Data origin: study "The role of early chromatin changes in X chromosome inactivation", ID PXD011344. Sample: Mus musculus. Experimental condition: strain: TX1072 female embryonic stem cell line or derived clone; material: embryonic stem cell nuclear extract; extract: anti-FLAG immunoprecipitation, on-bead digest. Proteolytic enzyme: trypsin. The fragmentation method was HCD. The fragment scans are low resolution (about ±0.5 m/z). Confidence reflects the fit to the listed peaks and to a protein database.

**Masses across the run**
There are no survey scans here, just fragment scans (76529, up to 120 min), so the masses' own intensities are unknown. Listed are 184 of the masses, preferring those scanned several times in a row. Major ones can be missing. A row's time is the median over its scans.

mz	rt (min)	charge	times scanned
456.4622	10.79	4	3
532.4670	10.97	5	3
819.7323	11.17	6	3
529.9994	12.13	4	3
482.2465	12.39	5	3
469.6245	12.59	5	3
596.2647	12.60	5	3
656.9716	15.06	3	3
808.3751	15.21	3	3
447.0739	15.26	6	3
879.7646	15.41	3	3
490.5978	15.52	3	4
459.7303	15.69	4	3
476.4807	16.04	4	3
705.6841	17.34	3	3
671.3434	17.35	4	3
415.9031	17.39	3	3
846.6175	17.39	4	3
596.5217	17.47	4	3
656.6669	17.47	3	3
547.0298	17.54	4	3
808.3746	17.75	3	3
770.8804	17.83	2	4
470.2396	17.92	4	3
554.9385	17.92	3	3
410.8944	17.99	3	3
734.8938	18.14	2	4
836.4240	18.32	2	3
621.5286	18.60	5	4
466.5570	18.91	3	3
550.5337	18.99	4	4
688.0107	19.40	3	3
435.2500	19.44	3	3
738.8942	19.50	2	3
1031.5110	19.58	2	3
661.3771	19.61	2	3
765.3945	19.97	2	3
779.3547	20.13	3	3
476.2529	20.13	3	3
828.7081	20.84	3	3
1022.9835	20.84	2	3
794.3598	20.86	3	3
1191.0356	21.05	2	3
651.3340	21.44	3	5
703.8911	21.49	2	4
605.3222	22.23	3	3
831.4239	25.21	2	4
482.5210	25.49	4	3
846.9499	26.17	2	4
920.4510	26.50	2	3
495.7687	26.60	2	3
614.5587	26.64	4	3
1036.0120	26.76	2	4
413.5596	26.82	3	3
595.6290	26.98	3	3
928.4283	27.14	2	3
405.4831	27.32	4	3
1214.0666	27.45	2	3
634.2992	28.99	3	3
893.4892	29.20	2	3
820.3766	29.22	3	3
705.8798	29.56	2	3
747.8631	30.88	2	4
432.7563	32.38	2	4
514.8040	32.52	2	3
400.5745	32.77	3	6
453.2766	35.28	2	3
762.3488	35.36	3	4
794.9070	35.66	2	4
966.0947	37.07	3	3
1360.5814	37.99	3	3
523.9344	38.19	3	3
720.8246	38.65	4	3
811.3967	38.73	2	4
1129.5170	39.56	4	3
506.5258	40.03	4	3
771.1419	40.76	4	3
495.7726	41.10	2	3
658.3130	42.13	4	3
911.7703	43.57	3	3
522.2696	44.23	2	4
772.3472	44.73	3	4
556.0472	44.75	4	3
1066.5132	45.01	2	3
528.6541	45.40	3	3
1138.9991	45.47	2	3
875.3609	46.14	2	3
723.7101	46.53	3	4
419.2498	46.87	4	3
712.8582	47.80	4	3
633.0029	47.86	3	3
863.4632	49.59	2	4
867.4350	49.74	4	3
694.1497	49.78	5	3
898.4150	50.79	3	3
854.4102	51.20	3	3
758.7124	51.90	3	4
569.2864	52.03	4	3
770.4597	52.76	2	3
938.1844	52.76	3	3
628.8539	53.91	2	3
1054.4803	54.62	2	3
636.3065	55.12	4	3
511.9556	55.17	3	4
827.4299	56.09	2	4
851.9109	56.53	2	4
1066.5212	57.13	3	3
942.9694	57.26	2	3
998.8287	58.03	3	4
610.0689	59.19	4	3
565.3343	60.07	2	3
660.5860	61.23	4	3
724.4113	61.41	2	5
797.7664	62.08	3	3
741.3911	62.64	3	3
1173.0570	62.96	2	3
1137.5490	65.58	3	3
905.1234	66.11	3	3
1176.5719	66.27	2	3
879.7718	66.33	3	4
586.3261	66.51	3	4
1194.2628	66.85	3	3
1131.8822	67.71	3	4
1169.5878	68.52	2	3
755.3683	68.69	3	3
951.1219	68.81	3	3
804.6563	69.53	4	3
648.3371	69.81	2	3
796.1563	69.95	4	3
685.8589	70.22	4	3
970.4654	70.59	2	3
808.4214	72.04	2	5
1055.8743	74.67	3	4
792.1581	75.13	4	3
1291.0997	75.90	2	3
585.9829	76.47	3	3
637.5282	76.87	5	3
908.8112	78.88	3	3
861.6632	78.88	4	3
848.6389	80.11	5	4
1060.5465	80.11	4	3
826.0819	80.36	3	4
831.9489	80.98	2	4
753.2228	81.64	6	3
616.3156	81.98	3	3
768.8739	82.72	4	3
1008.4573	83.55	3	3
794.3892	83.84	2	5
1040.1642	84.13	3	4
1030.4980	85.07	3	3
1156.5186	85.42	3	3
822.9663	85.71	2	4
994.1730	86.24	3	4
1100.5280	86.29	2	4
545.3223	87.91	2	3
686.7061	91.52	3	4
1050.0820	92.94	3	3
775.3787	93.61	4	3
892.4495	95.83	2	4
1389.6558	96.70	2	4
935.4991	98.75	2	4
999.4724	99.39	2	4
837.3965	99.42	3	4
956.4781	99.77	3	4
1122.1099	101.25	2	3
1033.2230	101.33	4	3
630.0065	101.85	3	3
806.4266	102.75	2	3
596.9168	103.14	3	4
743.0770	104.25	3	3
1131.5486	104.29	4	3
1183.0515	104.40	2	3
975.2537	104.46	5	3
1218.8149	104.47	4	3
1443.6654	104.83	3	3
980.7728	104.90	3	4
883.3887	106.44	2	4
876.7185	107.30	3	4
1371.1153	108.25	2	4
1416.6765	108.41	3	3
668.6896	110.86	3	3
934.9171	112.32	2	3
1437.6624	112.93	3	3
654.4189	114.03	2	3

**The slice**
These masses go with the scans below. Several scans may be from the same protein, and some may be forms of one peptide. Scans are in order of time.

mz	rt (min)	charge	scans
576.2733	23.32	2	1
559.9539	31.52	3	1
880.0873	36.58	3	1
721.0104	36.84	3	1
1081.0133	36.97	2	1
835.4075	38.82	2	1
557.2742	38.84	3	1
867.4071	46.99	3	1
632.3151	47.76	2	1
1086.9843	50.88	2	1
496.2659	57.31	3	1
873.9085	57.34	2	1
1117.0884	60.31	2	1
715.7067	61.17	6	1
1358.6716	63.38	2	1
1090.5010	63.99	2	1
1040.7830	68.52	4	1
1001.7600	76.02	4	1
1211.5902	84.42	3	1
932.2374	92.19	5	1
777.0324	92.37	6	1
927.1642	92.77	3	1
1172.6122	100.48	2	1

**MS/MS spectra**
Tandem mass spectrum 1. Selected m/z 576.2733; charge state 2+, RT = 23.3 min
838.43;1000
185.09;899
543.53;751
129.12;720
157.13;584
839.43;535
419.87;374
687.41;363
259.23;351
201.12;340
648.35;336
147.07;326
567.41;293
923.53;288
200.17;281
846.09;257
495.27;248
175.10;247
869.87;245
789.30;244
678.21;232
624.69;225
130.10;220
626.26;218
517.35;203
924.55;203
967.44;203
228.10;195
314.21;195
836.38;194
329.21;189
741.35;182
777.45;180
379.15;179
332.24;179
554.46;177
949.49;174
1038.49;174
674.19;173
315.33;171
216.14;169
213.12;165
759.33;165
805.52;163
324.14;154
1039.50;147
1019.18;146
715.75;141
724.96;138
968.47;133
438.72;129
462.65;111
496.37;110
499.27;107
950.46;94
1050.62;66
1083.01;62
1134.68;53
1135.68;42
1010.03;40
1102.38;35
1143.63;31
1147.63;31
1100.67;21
Likeliest peptide: LAEPDMYQGK [99%]
Peak assignments: 129.12 -> y1-H2O | 147.07 -> y1 | 157.13 -> a2 | 185.09 -> b2 | 332.24 -> y3 | 419.87 -> y7 2+ | 495.27 -> y4 | 496.37 -> y4 13C | 567.41 -> prec-H2O 2+ | 626.26 -> y5 | 741.35 -> y6 | 838.43 -> y7 | 839.43 -> y7 13C | 967.44 -> y8 | 968.47 -> y8 13C | 1038.49 -> y9

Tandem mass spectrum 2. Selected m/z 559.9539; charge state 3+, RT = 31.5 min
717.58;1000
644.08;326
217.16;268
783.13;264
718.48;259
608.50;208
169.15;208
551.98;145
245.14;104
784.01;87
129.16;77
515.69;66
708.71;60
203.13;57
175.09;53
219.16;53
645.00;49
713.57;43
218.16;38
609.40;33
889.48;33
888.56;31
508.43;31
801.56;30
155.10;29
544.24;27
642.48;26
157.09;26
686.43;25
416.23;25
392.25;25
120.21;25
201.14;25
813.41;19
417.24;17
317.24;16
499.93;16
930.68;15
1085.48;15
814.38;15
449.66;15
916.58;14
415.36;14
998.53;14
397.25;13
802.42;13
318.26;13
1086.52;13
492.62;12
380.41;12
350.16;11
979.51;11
Likeliest peptide: IMFALSNAAGREQNR [99%]
Peak assignments: 120.21 -> immonium F | 157.09 -> y1-H2O | 175.09 -> y1 | 217.16 -> a2 | 245.14 -> b2 | 392.25 -> b3 | 508.43 -> y9 2+ | 551.98 -> y10 2+ | 608.50 -> y11 2+ | 644.08 -> y12 2+ | 686.43 -> b13-H2O 2+ | 717.58 -> y13 2+ | 783.13 -> y14 2+

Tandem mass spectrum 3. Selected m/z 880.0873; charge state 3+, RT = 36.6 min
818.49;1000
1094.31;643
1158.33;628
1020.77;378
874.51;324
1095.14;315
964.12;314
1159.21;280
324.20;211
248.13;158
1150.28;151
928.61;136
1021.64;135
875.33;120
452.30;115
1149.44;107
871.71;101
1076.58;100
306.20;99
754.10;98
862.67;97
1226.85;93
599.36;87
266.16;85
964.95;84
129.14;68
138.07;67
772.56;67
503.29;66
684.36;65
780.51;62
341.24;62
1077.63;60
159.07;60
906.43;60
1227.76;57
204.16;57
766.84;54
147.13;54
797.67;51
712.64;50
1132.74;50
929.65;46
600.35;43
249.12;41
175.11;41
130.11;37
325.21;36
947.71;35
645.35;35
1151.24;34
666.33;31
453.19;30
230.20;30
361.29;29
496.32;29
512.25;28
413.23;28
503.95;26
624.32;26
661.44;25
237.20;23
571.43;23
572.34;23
Likeliest peptide: SVHQFLAMCDRDETPQGVKYTGR [99%]
Peak assignments: 159.07 -> a2 | 175.11 -> y1 | 306.20 -> b3-H2O | 324.20 -> b3 | 452.30 -> b4 | 453.19 -> b4 13C | 496.32 -> y4 | 599.36 -> b5 | 600.35 -> b5 13C | 624.32 -> y5 | 754.10 -> y13 2+ | 780.51 -> y7 | 818.49 -> y21 3+ | 862.67 -> y15 2+ | 874.51 -> prec-H2O 3+ | 928.61 -> y16 2+ | 964.12 -> y17 2+ | 1020.77 -> y18 2+ | 1094.31 -> y19 2+ | 1149.44 -> y20-H2O 2+ or y20-NH3 2+ | 1158.33 -> y20 2+ | 1226.85 -> y21 2+

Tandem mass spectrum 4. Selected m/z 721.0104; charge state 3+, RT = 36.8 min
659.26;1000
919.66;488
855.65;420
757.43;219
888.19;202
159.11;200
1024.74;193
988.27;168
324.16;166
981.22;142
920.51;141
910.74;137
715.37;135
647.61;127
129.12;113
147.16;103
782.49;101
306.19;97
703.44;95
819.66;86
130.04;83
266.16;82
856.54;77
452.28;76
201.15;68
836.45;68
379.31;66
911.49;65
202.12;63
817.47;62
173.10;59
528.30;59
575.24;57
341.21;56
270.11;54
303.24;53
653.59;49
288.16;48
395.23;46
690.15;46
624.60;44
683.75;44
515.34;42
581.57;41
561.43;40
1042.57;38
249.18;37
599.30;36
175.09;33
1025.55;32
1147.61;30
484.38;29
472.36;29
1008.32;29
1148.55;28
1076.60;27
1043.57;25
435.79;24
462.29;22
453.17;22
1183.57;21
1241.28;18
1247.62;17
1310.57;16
Against scan 3, this peptide measures about 477.23 Da lighter. Shared peaks include that scan's b3, b4 and b5. Shifted by that mass, divided by the ion's charge: that scan's y5 to 147.16 (y1 here), y7 to 303.24 (y3 here), y13 2+ to 515.34 (y9 2+ here), y16 2+ to 690.15 (y12 2+ here), y19 2+ to 855.65 (y15 2+ here).
Likeliest peptide: SVHQFLAMCDRDETPQGVK [99%]
Peak assignments: 129.12 -> y1-H2O | 147.16 -> y1 | 159.11 -> a2 | 303.24 -> y3 | 306.19 -> b3-H2O | 324.16 -> b3 | 452.28 -> b4 | 453.17 -> b4 13C | 515.34 -> y9 2+ | 528.30 -> y5 | 599.30 -> b5 | 624.60 -> y11 2+ | 659.26 -> y17 3+ | 690.15 -> y12 2+ | 715.37 -> prec-H2O 3+ | 817.47 -> b14 2+ | 855.65 -> y15 2+ | 910.74 -> y16-H2O 2+ | 919.66 -> y16 2+ | 988.27 -> y17 2+ | 1008.32 -> b18 2+ | 1247.62 -> y11

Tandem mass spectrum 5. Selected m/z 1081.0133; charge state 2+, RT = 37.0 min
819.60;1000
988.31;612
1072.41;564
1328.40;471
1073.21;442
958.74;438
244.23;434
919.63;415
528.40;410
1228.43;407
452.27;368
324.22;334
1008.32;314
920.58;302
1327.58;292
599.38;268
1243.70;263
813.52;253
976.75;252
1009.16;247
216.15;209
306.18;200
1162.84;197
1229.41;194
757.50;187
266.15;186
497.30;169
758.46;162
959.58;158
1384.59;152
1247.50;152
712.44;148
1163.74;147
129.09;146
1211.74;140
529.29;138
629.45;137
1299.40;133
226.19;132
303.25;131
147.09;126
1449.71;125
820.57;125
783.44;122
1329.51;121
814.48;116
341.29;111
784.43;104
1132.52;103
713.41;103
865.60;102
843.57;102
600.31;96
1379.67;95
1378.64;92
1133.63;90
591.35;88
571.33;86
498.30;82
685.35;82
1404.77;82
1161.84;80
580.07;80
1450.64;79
Same neutral mass as scan 4, at another charge and at about the same time. Shared peaks include that scan's b5, b18 2+, y1, y3, y5, y11, y16 2+ and y17 2+.
Likeliest peptide: SVHQFLAMCDRDETPQGVK [99%]
Peak assignments: 129.09 -> y1-H2O | 147.09 -> y1 | 303.25 -> y3 | 306.18 -> b3-H2O | 324.22 -> b3 | 452.27 -> b4 | 528.40 -> y5 | 529.29 -> y5 13C | 571.33 -> a5 | 599.38 -> b5 | 600.31 -> b5 13C | 629.45 -> y6 | 712.44 -> b6 | 783.44 -> b7 | 919.63 -> y16 2+ | 958.74 -> b17 2+ | 988.31 -> y17 2+ | 1008.32 -> b18 2+ | 1072.41 -> prec-H2O 2+ | 1132.52 -> b10 | 1133.63 -> b10 13C | 1247.50 -> y11 | 1378.64 -> y12 | 1379.67 -> y12 13C | 1449.71 -> y13 | 1450.64 -> y13 13C

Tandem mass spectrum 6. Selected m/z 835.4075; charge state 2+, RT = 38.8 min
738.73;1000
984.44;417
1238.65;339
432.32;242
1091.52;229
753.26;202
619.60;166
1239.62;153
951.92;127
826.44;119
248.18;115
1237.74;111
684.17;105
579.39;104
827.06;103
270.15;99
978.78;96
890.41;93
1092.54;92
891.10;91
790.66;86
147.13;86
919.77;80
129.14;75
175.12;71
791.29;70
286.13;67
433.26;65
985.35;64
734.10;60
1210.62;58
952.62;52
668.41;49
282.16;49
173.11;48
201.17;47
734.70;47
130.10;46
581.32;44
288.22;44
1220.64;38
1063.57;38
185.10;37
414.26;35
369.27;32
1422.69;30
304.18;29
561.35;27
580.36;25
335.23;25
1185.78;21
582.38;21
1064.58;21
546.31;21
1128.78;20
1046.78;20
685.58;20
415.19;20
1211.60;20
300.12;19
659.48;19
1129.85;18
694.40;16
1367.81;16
Likeliest peptide: SSEEPYRLEFPSTK [99%]
Peak assignments: 129.14 -> y1-H2O | 147.13 -> y1 or a2 | 175.12 -> b2 | 248.18 -> y2 | 286.13 -> b3-H2O | 304.18 -> b3 | 335.23 -> y3 | 414.26 -> y4-H2O | 432.32 -> y4 | 433.26 -> b4 | 546.31 -> b9 2+ | 561.35 -> y5-H2O | 579.39 -> y5 | 580.36 -> y5 13C | 619.60 -> y10 2+ | 668.41 -> b11 2+ | 684.17 -> y11 2+ | 826.44 -> prec-H2O 2+ | 1063.57 -> a9 | 1091.52 -> b9 | 1092.54 -> b9 13C | 1210.62 -> a10 | 1237.74 -> y10 | 1238.65 -> b10 | 1239.62 -> b10 13C | 1422.69 -> b12

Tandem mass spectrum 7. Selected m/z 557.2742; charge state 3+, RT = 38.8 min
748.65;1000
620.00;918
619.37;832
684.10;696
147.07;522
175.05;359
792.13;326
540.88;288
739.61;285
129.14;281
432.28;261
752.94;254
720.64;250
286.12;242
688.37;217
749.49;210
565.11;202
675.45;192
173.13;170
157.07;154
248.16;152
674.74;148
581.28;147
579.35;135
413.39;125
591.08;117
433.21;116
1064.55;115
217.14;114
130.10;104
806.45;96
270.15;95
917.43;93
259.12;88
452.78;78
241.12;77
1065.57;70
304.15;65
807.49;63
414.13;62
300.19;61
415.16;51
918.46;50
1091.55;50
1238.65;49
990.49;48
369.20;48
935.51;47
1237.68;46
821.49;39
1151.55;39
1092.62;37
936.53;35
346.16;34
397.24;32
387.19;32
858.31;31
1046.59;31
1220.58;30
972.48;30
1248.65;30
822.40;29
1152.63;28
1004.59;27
Same neutral mass as scan 6, at another charge and at about the same time. Recurring here: scan 6's b9, b10, y2, y4, y5, y10, y10 2+ and y11 2+.
Likeliest peptide: SSEEPYRLEFPSTK [99%]
Peak assignments: 129.14 -> y1-H2O | 147.07 -> y1 | 157.07 -> b2-H2O | 175.05 -> b2 | 248.16 -> y2 | 286.12 -> b3-H2O | 304.15 -> b3 | 413.39 -> y10 3+ | 432.28 -> y4 | 579.35 -> y5 | 619.37 -> y10 2+ | 620.00 -> b10 2+ | 684.10 -> y11 2+ | 739.61 -> y12-H2O 2+ | 748.65 -> y12 2+ | 792.13 -> y13 2+ | 821.49 -> y7 | 1091.55 -> b9 | 1092.62 -> b9 13C | 1237.68 -> y10 | 1238.65 -> b10

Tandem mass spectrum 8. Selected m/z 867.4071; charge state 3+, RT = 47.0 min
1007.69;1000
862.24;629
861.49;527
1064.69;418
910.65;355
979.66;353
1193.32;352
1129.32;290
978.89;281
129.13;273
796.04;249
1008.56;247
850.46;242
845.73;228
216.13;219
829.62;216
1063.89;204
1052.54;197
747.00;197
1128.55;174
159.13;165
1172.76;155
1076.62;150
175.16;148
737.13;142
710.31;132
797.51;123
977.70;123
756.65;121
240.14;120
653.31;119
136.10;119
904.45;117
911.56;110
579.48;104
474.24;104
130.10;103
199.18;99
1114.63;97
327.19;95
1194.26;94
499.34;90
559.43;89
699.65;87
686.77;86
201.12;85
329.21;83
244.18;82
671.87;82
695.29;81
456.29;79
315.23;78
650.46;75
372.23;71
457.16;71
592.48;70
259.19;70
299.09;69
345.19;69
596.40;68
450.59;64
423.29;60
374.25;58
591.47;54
Likeliest peptide: NTEELGHEAFWEQELQREQAR [99%]
Peak assignments: 159.13 -> immonium W | 175.16 -> y1 | 199.18 -> b2-NH3 | 216.13 -> b2 | 327.19 -> b3-H2O | 345.19 -> b3 | 374.25 -> y3 | 474.24 -> b4 | 579.48 -> y9 2+ | 653.31 -> y15 3+ | 737.13 -> y11 2+ | 796.04 -> y19 3+ | 829.62 -> y20 3+ | 861.49 -> prec-H2O 3+ | 910.65 -> y14 2+ | 978.89 -> y15 2+ | 1007.69 -> y16 2+ | 1063.89 -> y17 2+ | 1128.55 -> b10 or y18 2+ | 1193.32 -> y19 2+

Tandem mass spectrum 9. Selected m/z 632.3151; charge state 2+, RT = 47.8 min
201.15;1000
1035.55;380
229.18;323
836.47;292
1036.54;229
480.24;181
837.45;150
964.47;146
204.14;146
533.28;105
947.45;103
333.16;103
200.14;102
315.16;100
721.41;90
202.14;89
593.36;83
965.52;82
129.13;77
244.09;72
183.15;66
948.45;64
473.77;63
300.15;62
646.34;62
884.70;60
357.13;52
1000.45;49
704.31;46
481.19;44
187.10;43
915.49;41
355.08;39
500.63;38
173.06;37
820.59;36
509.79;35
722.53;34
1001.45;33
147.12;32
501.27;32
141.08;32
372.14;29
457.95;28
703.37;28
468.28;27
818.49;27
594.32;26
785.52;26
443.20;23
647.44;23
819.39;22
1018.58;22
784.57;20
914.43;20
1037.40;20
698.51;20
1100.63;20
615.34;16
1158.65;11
Likeliest peptide: DIAQDQLFEGK [99%]
Peak assignments: 129.13 -> y1-H2O | 147.12 -> y1 | 187.10 -> y2-NH3 | 201.15 -> a2 | 204.14 -> y2 | 229.18 -> b2 | 300.15 -> b3 | 315.16 -> y3-H2O | 333.16 -> y3 | 480.24 -> y4 | 481.19 -> y4 13C | 593.36 -> y5 | 594.32 -> y5 13C | 703.37 -> y6-H2O | 704.31 -> y6-NH3 | 721.41 -> y6 | 722.53 -> y6 13C | 818.49 -> y7-H2O | 836.47 -> y7 | 837.45 -> y7 13C | 914.43 -> b8-NH3 | 947.45 -> y8-NH3 | 948.45 -> y8-NH3 13C | 964.47 -> y8 | 965.52 -> y8 13C | 1018.58 -> y9-NH3 | 1035.55 -> y9 | 1036.54 -> y9 13C | 1100.63 -> b10-NH3

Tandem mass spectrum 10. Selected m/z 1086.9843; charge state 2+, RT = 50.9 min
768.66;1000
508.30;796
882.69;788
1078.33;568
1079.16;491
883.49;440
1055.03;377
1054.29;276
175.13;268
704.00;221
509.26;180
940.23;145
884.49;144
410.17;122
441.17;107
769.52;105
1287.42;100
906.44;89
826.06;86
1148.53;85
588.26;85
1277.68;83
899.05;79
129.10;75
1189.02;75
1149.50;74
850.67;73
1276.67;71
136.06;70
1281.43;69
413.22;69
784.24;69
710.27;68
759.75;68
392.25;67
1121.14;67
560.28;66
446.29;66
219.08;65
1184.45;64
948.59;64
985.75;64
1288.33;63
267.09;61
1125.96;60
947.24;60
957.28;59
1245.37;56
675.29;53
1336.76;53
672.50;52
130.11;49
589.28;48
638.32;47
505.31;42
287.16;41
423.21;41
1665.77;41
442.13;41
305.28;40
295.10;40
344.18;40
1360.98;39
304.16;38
Likeliest peptide: YMDLDELQNQGRSDGFER [99%]
Peak assignments: 175.13 -> y1 | 267.09 -> a2 | 287.16 -> y2-NH3 | 295.10 -> b2 | 304.16 -> y2 | 392.25 -> b3-H2O | 410.17 -> b3 | 505.31 -> b4-H2O | 508.30 -> y4 | 509.26 -> y4 13C | 638.32 -> b5 | 704.00 -> y12 2+ | 710.27 -> y6 | 768.66 -> y13 2+ | 826.06 -> y14 2+ | 882.69 -> y15 2+ | 906.44 -> y8-NH3 | 940.23 -> y16 2+ | 1078.33 -> prec-H2O 2+ | 1148.53 -> y10-NH3 | 1149.50 -> y10-NH3 13C | 1276.67 -> y11-NH3 | 1665.77 -> b14

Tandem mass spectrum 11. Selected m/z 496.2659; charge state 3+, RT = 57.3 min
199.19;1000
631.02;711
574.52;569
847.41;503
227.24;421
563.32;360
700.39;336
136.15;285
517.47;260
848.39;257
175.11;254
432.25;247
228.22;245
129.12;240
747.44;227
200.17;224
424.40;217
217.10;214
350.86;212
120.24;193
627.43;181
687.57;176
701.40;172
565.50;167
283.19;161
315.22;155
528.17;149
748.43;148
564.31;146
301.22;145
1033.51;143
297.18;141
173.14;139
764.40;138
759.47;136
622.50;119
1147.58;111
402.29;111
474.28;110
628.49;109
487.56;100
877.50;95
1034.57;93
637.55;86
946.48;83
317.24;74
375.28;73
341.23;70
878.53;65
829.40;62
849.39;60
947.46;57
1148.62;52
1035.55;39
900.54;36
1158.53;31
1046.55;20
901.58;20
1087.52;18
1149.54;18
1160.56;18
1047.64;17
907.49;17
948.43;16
Likeliest peptide: LLINSVFHMGAER [99%]
Peak assignments: 120.24 -> immonium F | 175.11 -> y1 | 199.19 -> a2 | 227.24 -> b2 | 283.19 -> y7 3+ | 350.86 -> y6 2+ | 375.28 -> y3 | 424.40 -> y7 2+ | 432.25 -> y4 | 517.47 -> y9 2+ | 563.32 -> y5 | 564.31 -> y5 13C | 565.50 -> y10-H2O 2+ | 574.52 -> y10 2+ | 631.02 -> y11 2+ | 687.57 -> y12 2+ | 700.39 -> y6 | 701.40 -> y6 13C | 829.40 -> y7-H2O | 847.41 -> y7 | 848.39 -> y7 13C | 946.48 -> y8 | 947.46 -> y8 13C | 1033.51 -> y9 | 1034.57 -> y9 13C | 1147.58 -> y10 | 1148.62 -> y10 13C

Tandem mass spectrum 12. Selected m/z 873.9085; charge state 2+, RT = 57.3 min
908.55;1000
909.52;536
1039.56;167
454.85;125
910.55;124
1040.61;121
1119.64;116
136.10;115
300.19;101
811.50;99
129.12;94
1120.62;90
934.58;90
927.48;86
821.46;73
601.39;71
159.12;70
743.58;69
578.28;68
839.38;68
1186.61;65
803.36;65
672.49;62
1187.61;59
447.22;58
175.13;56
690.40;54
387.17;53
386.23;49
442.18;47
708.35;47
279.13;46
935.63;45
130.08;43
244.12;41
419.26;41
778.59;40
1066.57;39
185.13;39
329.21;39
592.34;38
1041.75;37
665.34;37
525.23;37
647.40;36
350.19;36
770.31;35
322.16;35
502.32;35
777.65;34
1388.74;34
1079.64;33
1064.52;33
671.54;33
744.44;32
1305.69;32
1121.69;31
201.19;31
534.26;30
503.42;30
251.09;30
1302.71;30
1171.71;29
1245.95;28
Likeliest peptide: SSSPSDFMPPLSQGPGR [99%]
Peak assignments: 244.12 -> b3-H2O | 329.21 -> y3 | 386.23 -> y4 | 454.85 -> y9 2+ | 601.39 -> y6 | 690.40 -> b7-H2O | 708.35 -> b7 | 743.58 -> y14 2+ | 811.50 -> y8 | 839.38 -> b8 | 908.55 -> y9 | 909.52 -> y9 13C | 1039.56 -> y10 | 1040.61 -> y10 13C | 1186.61 -> y11 | 1187.61 -> y11 13C | 1388.74 -> y13

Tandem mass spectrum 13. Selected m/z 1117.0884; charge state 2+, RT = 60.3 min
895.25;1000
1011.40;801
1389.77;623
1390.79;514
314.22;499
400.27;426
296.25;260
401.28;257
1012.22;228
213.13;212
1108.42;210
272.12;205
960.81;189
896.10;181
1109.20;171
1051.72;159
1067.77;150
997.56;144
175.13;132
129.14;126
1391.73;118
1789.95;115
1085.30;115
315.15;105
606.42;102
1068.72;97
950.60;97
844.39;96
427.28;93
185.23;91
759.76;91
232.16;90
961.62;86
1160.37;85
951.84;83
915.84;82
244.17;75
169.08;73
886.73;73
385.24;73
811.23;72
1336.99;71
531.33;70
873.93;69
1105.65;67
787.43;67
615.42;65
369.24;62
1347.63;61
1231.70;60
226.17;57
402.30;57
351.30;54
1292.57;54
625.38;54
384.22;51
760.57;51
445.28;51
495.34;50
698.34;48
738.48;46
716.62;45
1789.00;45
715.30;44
Likeliest peptide: VLTMPACKPQLTYTATLPER [99%]
Peak assignments: 175.13 -> y1 | 185.23 -> a2 | 213.13 -> b2 | 296.25 -> b3-H2O | 314.22 -> b3 | 384.22 -> y3-NH3 | 401.28 -> y3 | 402.30 -> y3 13C | 427.28 -> b4-H2O | 445.28 -> b4 | 615.42 -> y5 | 698.34 -> b7-H2O | 759.76 -> y13 2+ | 787.43 -> y7 | 811.23 -> y14 2+ | 844.39 -> b8 | 895.25 -> y16 2+ | 950.60 -> y8 | 960.81 -> y17 2+ | 1011.40 -> y18 2+ | 1067.77 -> y19 2+ | 1108.42 -> prec-H2O 2+ | 1292.57 -> y11 | 1389.77 -> y12 | 1390.79 -> y12 13C | 1789.00 -> y16

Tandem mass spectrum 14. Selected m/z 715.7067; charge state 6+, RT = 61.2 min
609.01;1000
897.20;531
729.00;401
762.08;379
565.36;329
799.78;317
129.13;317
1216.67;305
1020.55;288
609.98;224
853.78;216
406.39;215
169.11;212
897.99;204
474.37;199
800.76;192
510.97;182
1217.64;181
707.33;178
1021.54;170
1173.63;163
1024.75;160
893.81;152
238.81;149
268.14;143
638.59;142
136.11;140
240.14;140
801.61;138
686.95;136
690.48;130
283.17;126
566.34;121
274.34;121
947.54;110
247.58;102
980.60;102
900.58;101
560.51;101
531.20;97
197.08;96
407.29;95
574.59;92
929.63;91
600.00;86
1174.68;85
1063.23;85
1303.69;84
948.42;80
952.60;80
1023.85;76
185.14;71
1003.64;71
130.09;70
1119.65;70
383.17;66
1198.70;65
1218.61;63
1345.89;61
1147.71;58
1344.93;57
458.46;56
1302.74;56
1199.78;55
Likeliest peptide: RLHSAPGLDLSKPLTAEMEHVLYEPSTVPVSQDSSNVRK at M+1 [99%]
Peak assignments: 129.13 -> a1 or y1-H2O | 136.11 -> immonium Y | 247.58 -> b4 2+ | 283.17 -> b5 2+ | 474.37 -> b9 2+ | 510.97 -> y9 2+ | 531.20 -> b10 2+ | 560.51 -> y10 2+ | 565.36 -> b5 | 566.34 -> b5 13C | 574.59 -> b11 2+ | 609.01 -> y11 2+ | 638.59 -> b12 2+ | 686.95 -> b13 2+ | 690.48 -> y6 | 729.00 -> b20 3+ | 762.08 -> b21 3+ | 799.78 -> b22 3+ | 897.20 -> b24 3+ | 947.54 -> b9 | 948.42 -> b9 13C | 1020.55 -> y9 | 1021.54 -> y9 13C | 1119.65 -> y10 | 1147.71 -> b11 | 1216.67 -> y11 | 1217.64 -> y11 13C

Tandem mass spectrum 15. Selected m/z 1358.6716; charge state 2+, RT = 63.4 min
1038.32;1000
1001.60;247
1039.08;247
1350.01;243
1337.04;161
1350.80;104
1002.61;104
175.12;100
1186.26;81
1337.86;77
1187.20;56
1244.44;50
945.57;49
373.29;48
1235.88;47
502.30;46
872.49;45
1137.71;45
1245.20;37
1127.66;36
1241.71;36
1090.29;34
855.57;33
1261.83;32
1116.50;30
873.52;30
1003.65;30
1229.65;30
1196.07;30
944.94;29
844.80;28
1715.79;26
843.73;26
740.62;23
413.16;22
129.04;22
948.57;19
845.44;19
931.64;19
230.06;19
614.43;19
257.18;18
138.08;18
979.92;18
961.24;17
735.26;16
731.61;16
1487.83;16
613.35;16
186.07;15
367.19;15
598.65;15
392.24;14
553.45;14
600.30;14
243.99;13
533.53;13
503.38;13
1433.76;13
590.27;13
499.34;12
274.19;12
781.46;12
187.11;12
Likeliest peptide: TQPLSDGEVTSRSELDELQEEVVR [99%]
Peak assignments: 175.12 -> y1 | 274.19 -> y2 | 373.29 -> y3 | 502.30 -> y4 | 503.38 -> y4 13C | 844.80 -> y14 2+ | 855.57 -> y7-NH3 | 872.49 -> y7 | 873.52 -> y7 13C | 944.94 -> y16 2+ | 1001.60 -> y8 | 1002.61 -> y8 13C | 1038.32 -> y18 2+ | 1116.50 -> y9 | 1196.07 -> y21 2+ | 1229.65 -> y10 | 1350.01 -> prec-H2O 2+ | 1715.79 -> b16

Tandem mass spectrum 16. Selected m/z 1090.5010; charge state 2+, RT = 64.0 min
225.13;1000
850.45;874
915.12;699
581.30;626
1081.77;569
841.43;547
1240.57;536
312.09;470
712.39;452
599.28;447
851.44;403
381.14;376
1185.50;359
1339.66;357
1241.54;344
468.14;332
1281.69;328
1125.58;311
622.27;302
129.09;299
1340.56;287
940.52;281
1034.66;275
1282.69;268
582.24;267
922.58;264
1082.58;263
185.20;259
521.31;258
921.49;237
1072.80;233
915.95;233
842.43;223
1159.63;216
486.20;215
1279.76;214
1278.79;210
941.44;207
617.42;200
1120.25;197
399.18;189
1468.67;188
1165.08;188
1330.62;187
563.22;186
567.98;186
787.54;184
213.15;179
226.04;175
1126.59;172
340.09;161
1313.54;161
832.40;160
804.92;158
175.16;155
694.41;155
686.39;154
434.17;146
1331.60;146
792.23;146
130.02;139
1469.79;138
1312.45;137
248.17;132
Likeliest peptide: SHSSSILEVDCTAPMTSWTK [99%]
Peak assignments: 129.09 -> y1-H2O | 225.13 -> b2 | 248.17 -> y2 | 312.09 -> b3 | 381.14 -> b4-H2O | 399.18 -> b4 | 434.17 -> y3 | 468.14 -> b5-H2O | 486.20 -> b5 | 521.31 -> y4 | 563.22 -> y10 2+ | 581.30 -> b6-H2O | 582.24 -> b6-H2O 13C | 599.28 -> b6 | 622.27 -> y5 | 694.41 -> b7-H2O | 712.39 -> b7 | 832.40 -> y7-H2O | 841.43 -> b8 | 842.43 -> b8 13C | 850.45 -> y7 | 851.44 -> y7 13C | 921.49 -> y8 | 922.58 -> b9-H2O | 940.52 -> b9 | 941.44 -> b9 13C | 1081.77 -> prec-H2O 2+ | 1125.58 -> y10 | 1126.59 -> y10 13C | 1240.57 -> y11 | 1241.54 -> y11 13C | 1330.62 -> b13 | 1331.60 -> b13 13C | 1339.66 -> y12 | 1340.56 -> y12 13C | 1468.67 -> y13 | 1469.79 -> y13 13C

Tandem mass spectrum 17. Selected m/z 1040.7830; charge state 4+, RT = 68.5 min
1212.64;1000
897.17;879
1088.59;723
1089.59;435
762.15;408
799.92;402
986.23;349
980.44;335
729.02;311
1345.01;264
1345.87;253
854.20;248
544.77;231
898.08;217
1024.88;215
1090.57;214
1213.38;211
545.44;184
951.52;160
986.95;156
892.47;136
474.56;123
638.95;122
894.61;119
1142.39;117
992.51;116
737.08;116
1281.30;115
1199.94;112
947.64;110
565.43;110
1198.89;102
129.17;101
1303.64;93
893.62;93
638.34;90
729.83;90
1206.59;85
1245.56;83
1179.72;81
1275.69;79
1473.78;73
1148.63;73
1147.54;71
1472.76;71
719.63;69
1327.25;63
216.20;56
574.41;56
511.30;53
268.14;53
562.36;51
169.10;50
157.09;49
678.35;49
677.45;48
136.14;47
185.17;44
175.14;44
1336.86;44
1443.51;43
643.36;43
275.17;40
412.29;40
Likeliest peptide: RLHSAPGLDLSKPLTAEMEHVLYEPSTVPVSQDSSNVR [90%]
Peak assignments: 129.17 -> a1 | 136.14 -> immonium Y | 157.09 -> y1-H2O | 175.14 -> y1 | 474.56 -> b9 2+ | 544.77 -> y10 2+ | 562.36 -> y5 | 565.43 -> b5 | 574.41 -> b11 2+ | 638.34 -> b12 2+ | 677.45 -> y6 | 719.63 -> b7 | 729.02 -> b20 3+ | 737.08 -> y14 2+ | 762.15 -> b21 3+ | 799.92 -> b22 3+ | 854.20 -> b23 3+ | 892.47 -> y8 | 893.62 -> y8 13C | 897.17 -> b24 3+ | 947.64 -> b9 | 1024.88 -> b28 3+ | 1088.59 -> y10 | 1089.59 -> y10 13C | 1142.39 -> b21 2+ | 1147.54 -> b11 | 1198.89 -> b22 2+ | 1275.69 -> b12 | 1345.01 -> b24 2+ | 1443.51 -> y26 2+ | 1472.76 -> y14 | 1473.78 -> y14 13C

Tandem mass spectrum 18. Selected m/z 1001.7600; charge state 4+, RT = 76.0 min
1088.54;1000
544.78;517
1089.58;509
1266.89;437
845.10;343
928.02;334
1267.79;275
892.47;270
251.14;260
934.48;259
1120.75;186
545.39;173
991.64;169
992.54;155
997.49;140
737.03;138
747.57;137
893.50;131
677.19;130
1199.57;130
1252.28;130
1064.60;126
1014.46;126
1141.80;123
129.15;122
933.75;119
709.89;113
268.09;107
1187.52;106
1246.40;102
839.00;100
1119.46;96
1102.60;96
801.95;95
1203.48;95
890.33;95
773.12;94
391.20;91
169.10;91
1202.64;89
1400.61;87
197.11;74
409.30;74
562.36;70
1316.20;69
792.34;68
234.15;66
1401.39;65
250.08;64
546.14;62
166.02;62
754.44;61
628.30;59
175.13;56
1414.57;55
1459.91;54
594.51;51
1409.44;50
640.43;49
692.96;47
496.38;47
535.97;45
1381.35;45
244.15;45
Compared with scan 17, this peptide measures about 156.09 Da lighter. Recurring here: that scan's y1, y5, y6, y8, y10, y10 2+ and y14 2+. Shifted by that mass, divided by the ion's charge: that scan's b5 to 409.30 (b4 here), b12 to 1119.46 (b11 here), b21 3+ to 709.89 (b20 3+ here), b22 2+ to 1120.75 (b21 2+ here), b22 3+ to 747.57 (b21 3+ here).
Likeliest peptide: LHSAPGLDLSKPLTAEMEHVLYEPSTVPVSQDSSNVR [99%]
Peak assignments: 175.13 -> y1 | 251.14 -> b2 | 391.20 -> b4-H2O | 409.30 -> b4 | 544.78 -> y10 2+ | 562.36 -> y5 | 594.51 -> y11 2+ | 677.19 -> y6 | 709.89 -> b20 3+ | 737.03 -> y14 2+ | 747.57 -> b21 3+ | 845.10 -> b23 3+ | 892.47 -> y8 | 893.50 -> y8 13C | 991.64 -> b10 or y9 | 997.49 -> prec-H2O 4+ | 1014.46 -> b19 2+ | 1088.54 -> y10 | 1089.58 -> y10 13C | 1102.60 -> b11-NH3 | 1119.46 -> b11 | 1120.75 -> b21 2+ | 1187.52 -> y11 or y21 2+ | 1199.57 -> y33 3+ or b12-NH3 | 1252.28 -> y22 2+ or y35 3+ | 1266.89 -> b23 2+ | 1409.44 -> b26 2+

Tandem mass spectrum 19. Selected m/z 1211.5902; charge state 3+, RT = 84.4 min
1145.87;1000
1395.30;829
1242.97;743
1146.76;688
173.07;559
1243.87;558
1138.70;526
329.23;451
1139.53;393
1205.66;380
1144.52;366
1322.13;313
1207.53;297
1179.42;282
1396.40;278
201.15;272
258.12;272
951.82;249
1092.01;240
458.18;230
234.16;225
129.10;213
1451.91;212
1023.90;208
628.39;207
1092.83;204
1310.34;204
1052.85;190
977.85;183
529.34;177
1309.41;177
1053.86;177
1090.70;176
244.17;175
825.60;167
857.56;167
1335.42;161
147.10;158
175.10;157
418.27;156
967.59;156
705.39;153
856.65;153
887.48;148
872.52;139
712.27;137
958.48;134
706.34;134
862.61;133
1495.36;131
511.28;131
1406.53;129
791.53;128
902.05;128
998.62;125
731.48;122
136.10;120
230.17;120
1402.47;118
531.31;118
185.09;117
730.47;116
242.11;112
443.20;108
Likeliest peptide: SLQEANSIFEESLHLEQKGDCAAALALCNEAISK [90%]
Peak assignments: 129.10 -> y1-H2O | 147.10 -> y1 | 173.07 -> a2 | 201.15 -> b2 | 234.16 -> y2 | 329.23 -> b3 | 418.27 -> y4 | 458.18 -> b4 | 511.28 -> b5-H2O | 529.34 -> b5 or y5-H2O | 531.31 -> y10 2+ | 712.27 -> b7-H2O | 730.47 -> b7 | 1205.66 -> prec-H2O 3+ | 1322.13 -> y25 2+ | 1395.30 -> y26 2+

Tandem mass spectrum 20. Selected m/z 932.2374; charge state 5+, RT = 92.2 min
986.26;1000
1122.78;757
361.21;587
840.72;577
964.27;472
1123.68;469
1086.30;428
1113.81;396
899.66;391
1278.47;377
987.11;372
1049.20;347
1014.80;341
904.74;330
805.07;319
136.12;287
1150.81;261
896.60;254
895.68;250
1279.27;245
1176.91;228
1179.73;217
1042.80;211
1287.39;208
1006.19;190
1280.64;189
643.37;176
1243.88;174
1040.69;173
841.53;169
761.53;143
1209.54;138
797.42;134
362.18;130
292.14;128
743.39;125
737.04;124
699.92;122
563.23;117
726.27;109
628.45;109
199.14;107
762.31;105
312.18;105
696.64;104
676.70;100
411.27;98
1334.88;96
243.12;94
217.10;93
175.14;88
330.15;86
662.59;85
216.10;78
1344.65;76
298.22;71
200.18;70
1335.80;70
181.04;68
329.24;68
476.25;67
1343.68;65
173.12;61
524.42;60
Likeliest peptide: SPILLHPHWDQDTEQETSELESLYQASLQASSHTAYSDWR at M+1 [75%]; alternatively SPILLHPHWDQDTEQETSELESLYQ(+0.98)ASLQASSHTAYSDWR [5%]
Peak assignments under the best match: 136.12 -> immonium Y | 175.14 -> y1 | 181.04 -> y2 2+ | 298.22 -> b3 | 361.21 -> y2 | 362.18 -> y2 13C | 411.27 -> b4 | 476.25 -> y3 | 524.42 -> b5 | 563.23 -> y4 | 726.27 -> y5 | 761.53 -> y13 2+ or y20-H2O 3+ | 797.42 -> y6 | 840.72 -> y15 2+ | 895.68 -> b8 | 899.66 -> b15 2+ | 904.74 -> y16 2+ | 964.27 -> b16 2+ | 986.26 -> y17 2+ | 1014.80 -> b17 2+ | 1042.80 -> y18 2+ | 1086.30 -> y19 2+ | 1122.78 -> y9 or b19 2+ | 1150.81 -> y20 2+ | 1209.54 -> y10 | 1243.88 -> b21 2+ | 1278.47 -> b22-H2O 2+ | 1280.64 -> y11 | 1287.39 -> b22 2+ | 1334.88 -> b23-H2O 2+ | 1343.68 -> b23 2+

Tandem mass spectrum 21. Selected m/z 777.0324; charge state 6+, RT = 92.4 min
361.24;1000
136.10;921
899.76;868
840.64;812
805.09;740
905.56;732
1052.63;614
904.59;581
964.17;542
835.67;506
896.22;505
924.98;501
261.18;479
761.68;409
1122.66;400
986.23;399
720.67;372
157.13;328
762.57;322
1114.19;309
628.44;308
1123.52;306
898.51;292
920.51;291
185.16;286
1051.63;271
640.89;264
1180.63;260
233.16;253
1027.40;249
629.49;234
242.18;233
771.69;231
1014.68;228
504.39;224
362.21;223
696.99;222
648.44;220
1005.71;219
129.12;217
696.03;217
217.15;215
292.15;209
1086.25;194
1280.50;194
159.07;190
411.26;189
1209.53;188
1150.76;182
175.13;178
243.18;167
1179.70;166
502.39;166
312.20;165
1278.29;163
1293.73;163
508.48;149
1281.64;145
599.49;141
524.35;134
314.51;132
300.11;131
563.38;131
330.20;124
Likeliest peptide: SPILLHPHWDQDTEQETSELESLYQASLQASSHTAYSDWR at M+1 [80%]
Peak assignments: 136.10 -> immonium Y | 157.13 -> a2 or y1-H2O | 159.07 -> immonium W | 175.13 -> y1 | 185.16 -> b2 | 361.24 -> y2 | 362.21 -> y2 13C | 411.26 -> b4 | 524.35 -> b5 | 563.38 -> y4 | 640.89 -> y11 2+ | 720.67 -> b12 2+ | 761.68 -> y13 2+ or y20-H2O 3+ | 805.09 -> y14 2+ or y21 3+ | 835.67 -> b14 2+ | 840.64 -> y15 2+ | 896.22 -> b23 3+ | 898.51 -> y7 | 899.76 -> b15 2+ | 904.59 -> y16 2+ | 964.17 -> b16 2+ | 986.23 -> y17 2+ | 1014.68 -> b17 2+ | 1086.25 -> y19 2+ | 1122.66 -> y9 | 1123.52 -> y9 13C | 1150.76 -> y20 2+ | 1209.53 -> y10 | 1278.29 -> b22-H2O 2+ | 1280.50 -> y11 | 1281.64 -> y11 13C

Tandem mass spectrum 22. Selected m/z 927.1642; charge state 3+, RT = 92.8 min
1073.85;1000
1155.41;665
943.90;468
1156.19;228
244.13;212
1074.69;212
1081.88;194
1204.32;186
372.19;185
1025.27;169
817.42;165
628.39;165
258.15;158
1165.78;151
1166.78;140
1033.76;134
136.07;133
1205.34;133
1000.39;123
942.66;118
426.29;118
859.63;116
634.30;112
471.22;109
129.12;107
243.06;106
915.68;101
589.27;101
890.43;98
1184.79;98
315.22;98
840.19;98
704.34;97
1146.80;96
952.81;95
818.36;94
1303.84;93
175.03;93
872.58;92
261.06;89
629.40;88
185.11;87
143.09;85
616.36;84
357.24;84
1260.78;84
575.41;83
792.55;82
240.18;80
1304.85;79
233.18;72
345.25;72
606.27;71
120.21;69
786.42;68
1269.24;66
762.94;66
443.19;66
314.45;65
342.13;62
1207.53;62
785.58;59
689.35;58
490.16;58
Likeliest peptide: GGQEVYPYPSPLHAVALQSPLFALPK [99%]
Peak assignments: 120.21 -> immonium F | 129.12 -> y1-H2O | 136.07 -> immonium Y | 243.06 -> b3 | 244.13 -> y2 | 357.24 -> y3 | 372.19 -> b4 | 443.19 -> a5 | 471.22 -> b5 | 575.41 -> y5 | 606.27 -> a6 | 616.36 -> b6-H2O | 634.30 -> b6 | 704.34 -> b13-H2O 2+ | 785.58 -> y7 | 872.58 -> y8 | 890.43 -> b17 2+ | 943.90 -> y18 2+ | 1025.27 -> y19 2+ | 1073.85 -> y20 2+ | 1155.41 -> y21 2+ | 1184.79 -> y11 | 1269.24 -> y23 2+

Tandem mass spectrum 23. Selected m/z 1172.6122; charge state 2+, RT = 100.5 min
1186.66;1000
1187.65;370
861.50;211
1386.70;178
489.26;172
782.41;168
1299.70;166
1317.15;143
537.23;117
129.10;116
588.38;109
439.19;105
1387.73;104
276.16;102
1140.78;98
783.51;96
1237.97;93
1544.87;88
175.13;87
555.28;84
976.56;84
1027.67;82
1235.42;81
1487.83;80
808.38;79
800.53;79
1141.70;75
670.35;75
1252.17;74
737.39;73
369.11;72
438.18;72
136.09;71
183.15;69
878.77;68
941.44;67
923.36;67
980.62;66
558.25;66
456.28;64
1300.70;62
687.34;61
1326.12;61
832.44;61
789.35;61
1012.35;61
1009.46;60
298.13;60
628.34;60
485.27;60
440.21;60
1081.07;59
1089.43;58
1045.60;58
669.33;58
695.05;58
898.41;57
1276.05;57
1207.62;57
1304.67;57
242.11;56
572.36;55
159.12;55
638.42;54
Likeliest peptide: ELGSSVNLGTSLPLDSWVNVTR [99%]
Peak assignments: 159.12 -> immonium W | 175.13 -> y1 | 276.16 -> y2 | 369.11 -> b4-H2O | 456.28 -> b5-H2O | 489.26 -> y4 | 555.28 -> b6-H2O | 588.38 -> y5 | 669.33 -> b7-H2O | 670.35 -> b7-NH3 | 687.34 -> b7 | 782.41 -> b8-H2O | 800.53 -> b8 | 861.50 -> y7 | 941.44 -> b10-NH3 | 976.56 -> y8 | 1027.67 -> b11-H2O | 1045.60 -> b11 | 1186.66 -> y10 | 1187.65 -> y10 13C | 1299.70 -> y11 | 1300.70 -> y11 13C | 1386.70 -> y12 | 1387.73 -> y12 13C | 1487.83 -> y13 | 1544.87 -> y14

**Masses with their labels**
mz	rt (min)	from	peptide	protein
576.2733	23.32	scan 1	LAEPDMYQGK	Usp54
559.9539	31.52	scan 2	IMFALSNAAGREQNR	Usp54
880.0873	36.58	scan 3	SVHQFLAMCDRDETPQGVKYTGR	Usp54
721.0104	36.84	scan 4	SVHQFLAMCDRDETPQGVK	Usp54
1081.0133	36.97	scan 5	SVHQFLAMCDRDETPQGVK	Usp54
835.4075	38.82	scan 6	SSEEPYRLEFPSTK	Usp54
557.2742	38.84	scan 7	SSEEPYRLEFPSTK	Usp54
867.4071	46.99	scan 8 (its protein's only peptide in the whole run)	NTEELGHEAFWEQELQREQAR	Rassf7 (rests on one peptide)
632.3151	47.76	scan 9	DIAQDQLFEGK	Usp54
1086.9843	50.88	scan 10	YMDLDELQNQGRSDGFER	Usp54
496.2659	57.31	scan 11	LLINSVFHMGAER	Gramd1a
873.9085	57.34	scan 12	SSSPSDFMPPLSQGPGR	Usp54
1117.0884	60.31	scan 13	VLTMPACKPQLTYTATLPER	Usp54
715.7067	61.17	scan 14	RLHSAPGLDLSKPLTAEMEHVLYEPSTVPVSQDSSNVRK at M+1	Usp54
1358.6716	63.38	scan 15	TQPLSDGEVTSRSELDELQEEVVR	Usp54
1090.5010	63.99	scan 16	SHSSSILEVDCTAPMTSWTK	Usp54
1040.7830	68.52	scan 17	RLHSAPGLDLSKPLTAEMEHVLYEPSTVPVSQDSSNVR	Usp54
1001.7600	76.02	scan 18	LHSAPGLDLSKPLTAEMEHVLYEPSTVPVSQDSSNVR	Usp54
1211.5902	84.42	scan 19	SLQEANSIFEESLHLEQKGDCAAALALCNEAISK	Usp54
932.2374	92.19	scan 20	SPILLHPHWDQDTEQETSELESLYQASLQASSHTAYSDWR at M+1 (uncertain)	Usp54, if the peptide is right
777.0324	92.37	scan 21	SPILLHPHWDQDTEQETSELESLYQASLQASSHTAYSDWR at M+1 (uncertain)	Usp54, if the peptide is right
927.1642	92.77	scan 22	GGQEVYPYPSPLHAVALQSPLFALPK	Dact2
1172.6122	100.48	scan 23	ELGSSVNLGTSLPLDSWVNVTR	Usp54

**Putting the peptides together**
- Scans 1, 2, 3, 4, 5, 6, 7, 9, 10, 12, 13, 14, 15, 16, 17, 18, 19 and 23: 16 peptides of Ubiquitin carboxyl-terminal hydrolase 54 (Usp54, Q8BL06). These scans cover residues 649-692, 720-771, 965-975, 1062-1075, 1111-1127, 1176-1185, 1196-1217, 1309-1347, 1407-1429, 1460-1479 and 1565-1579 of its 1588 residues. Scans 20 and 21 may belong here too.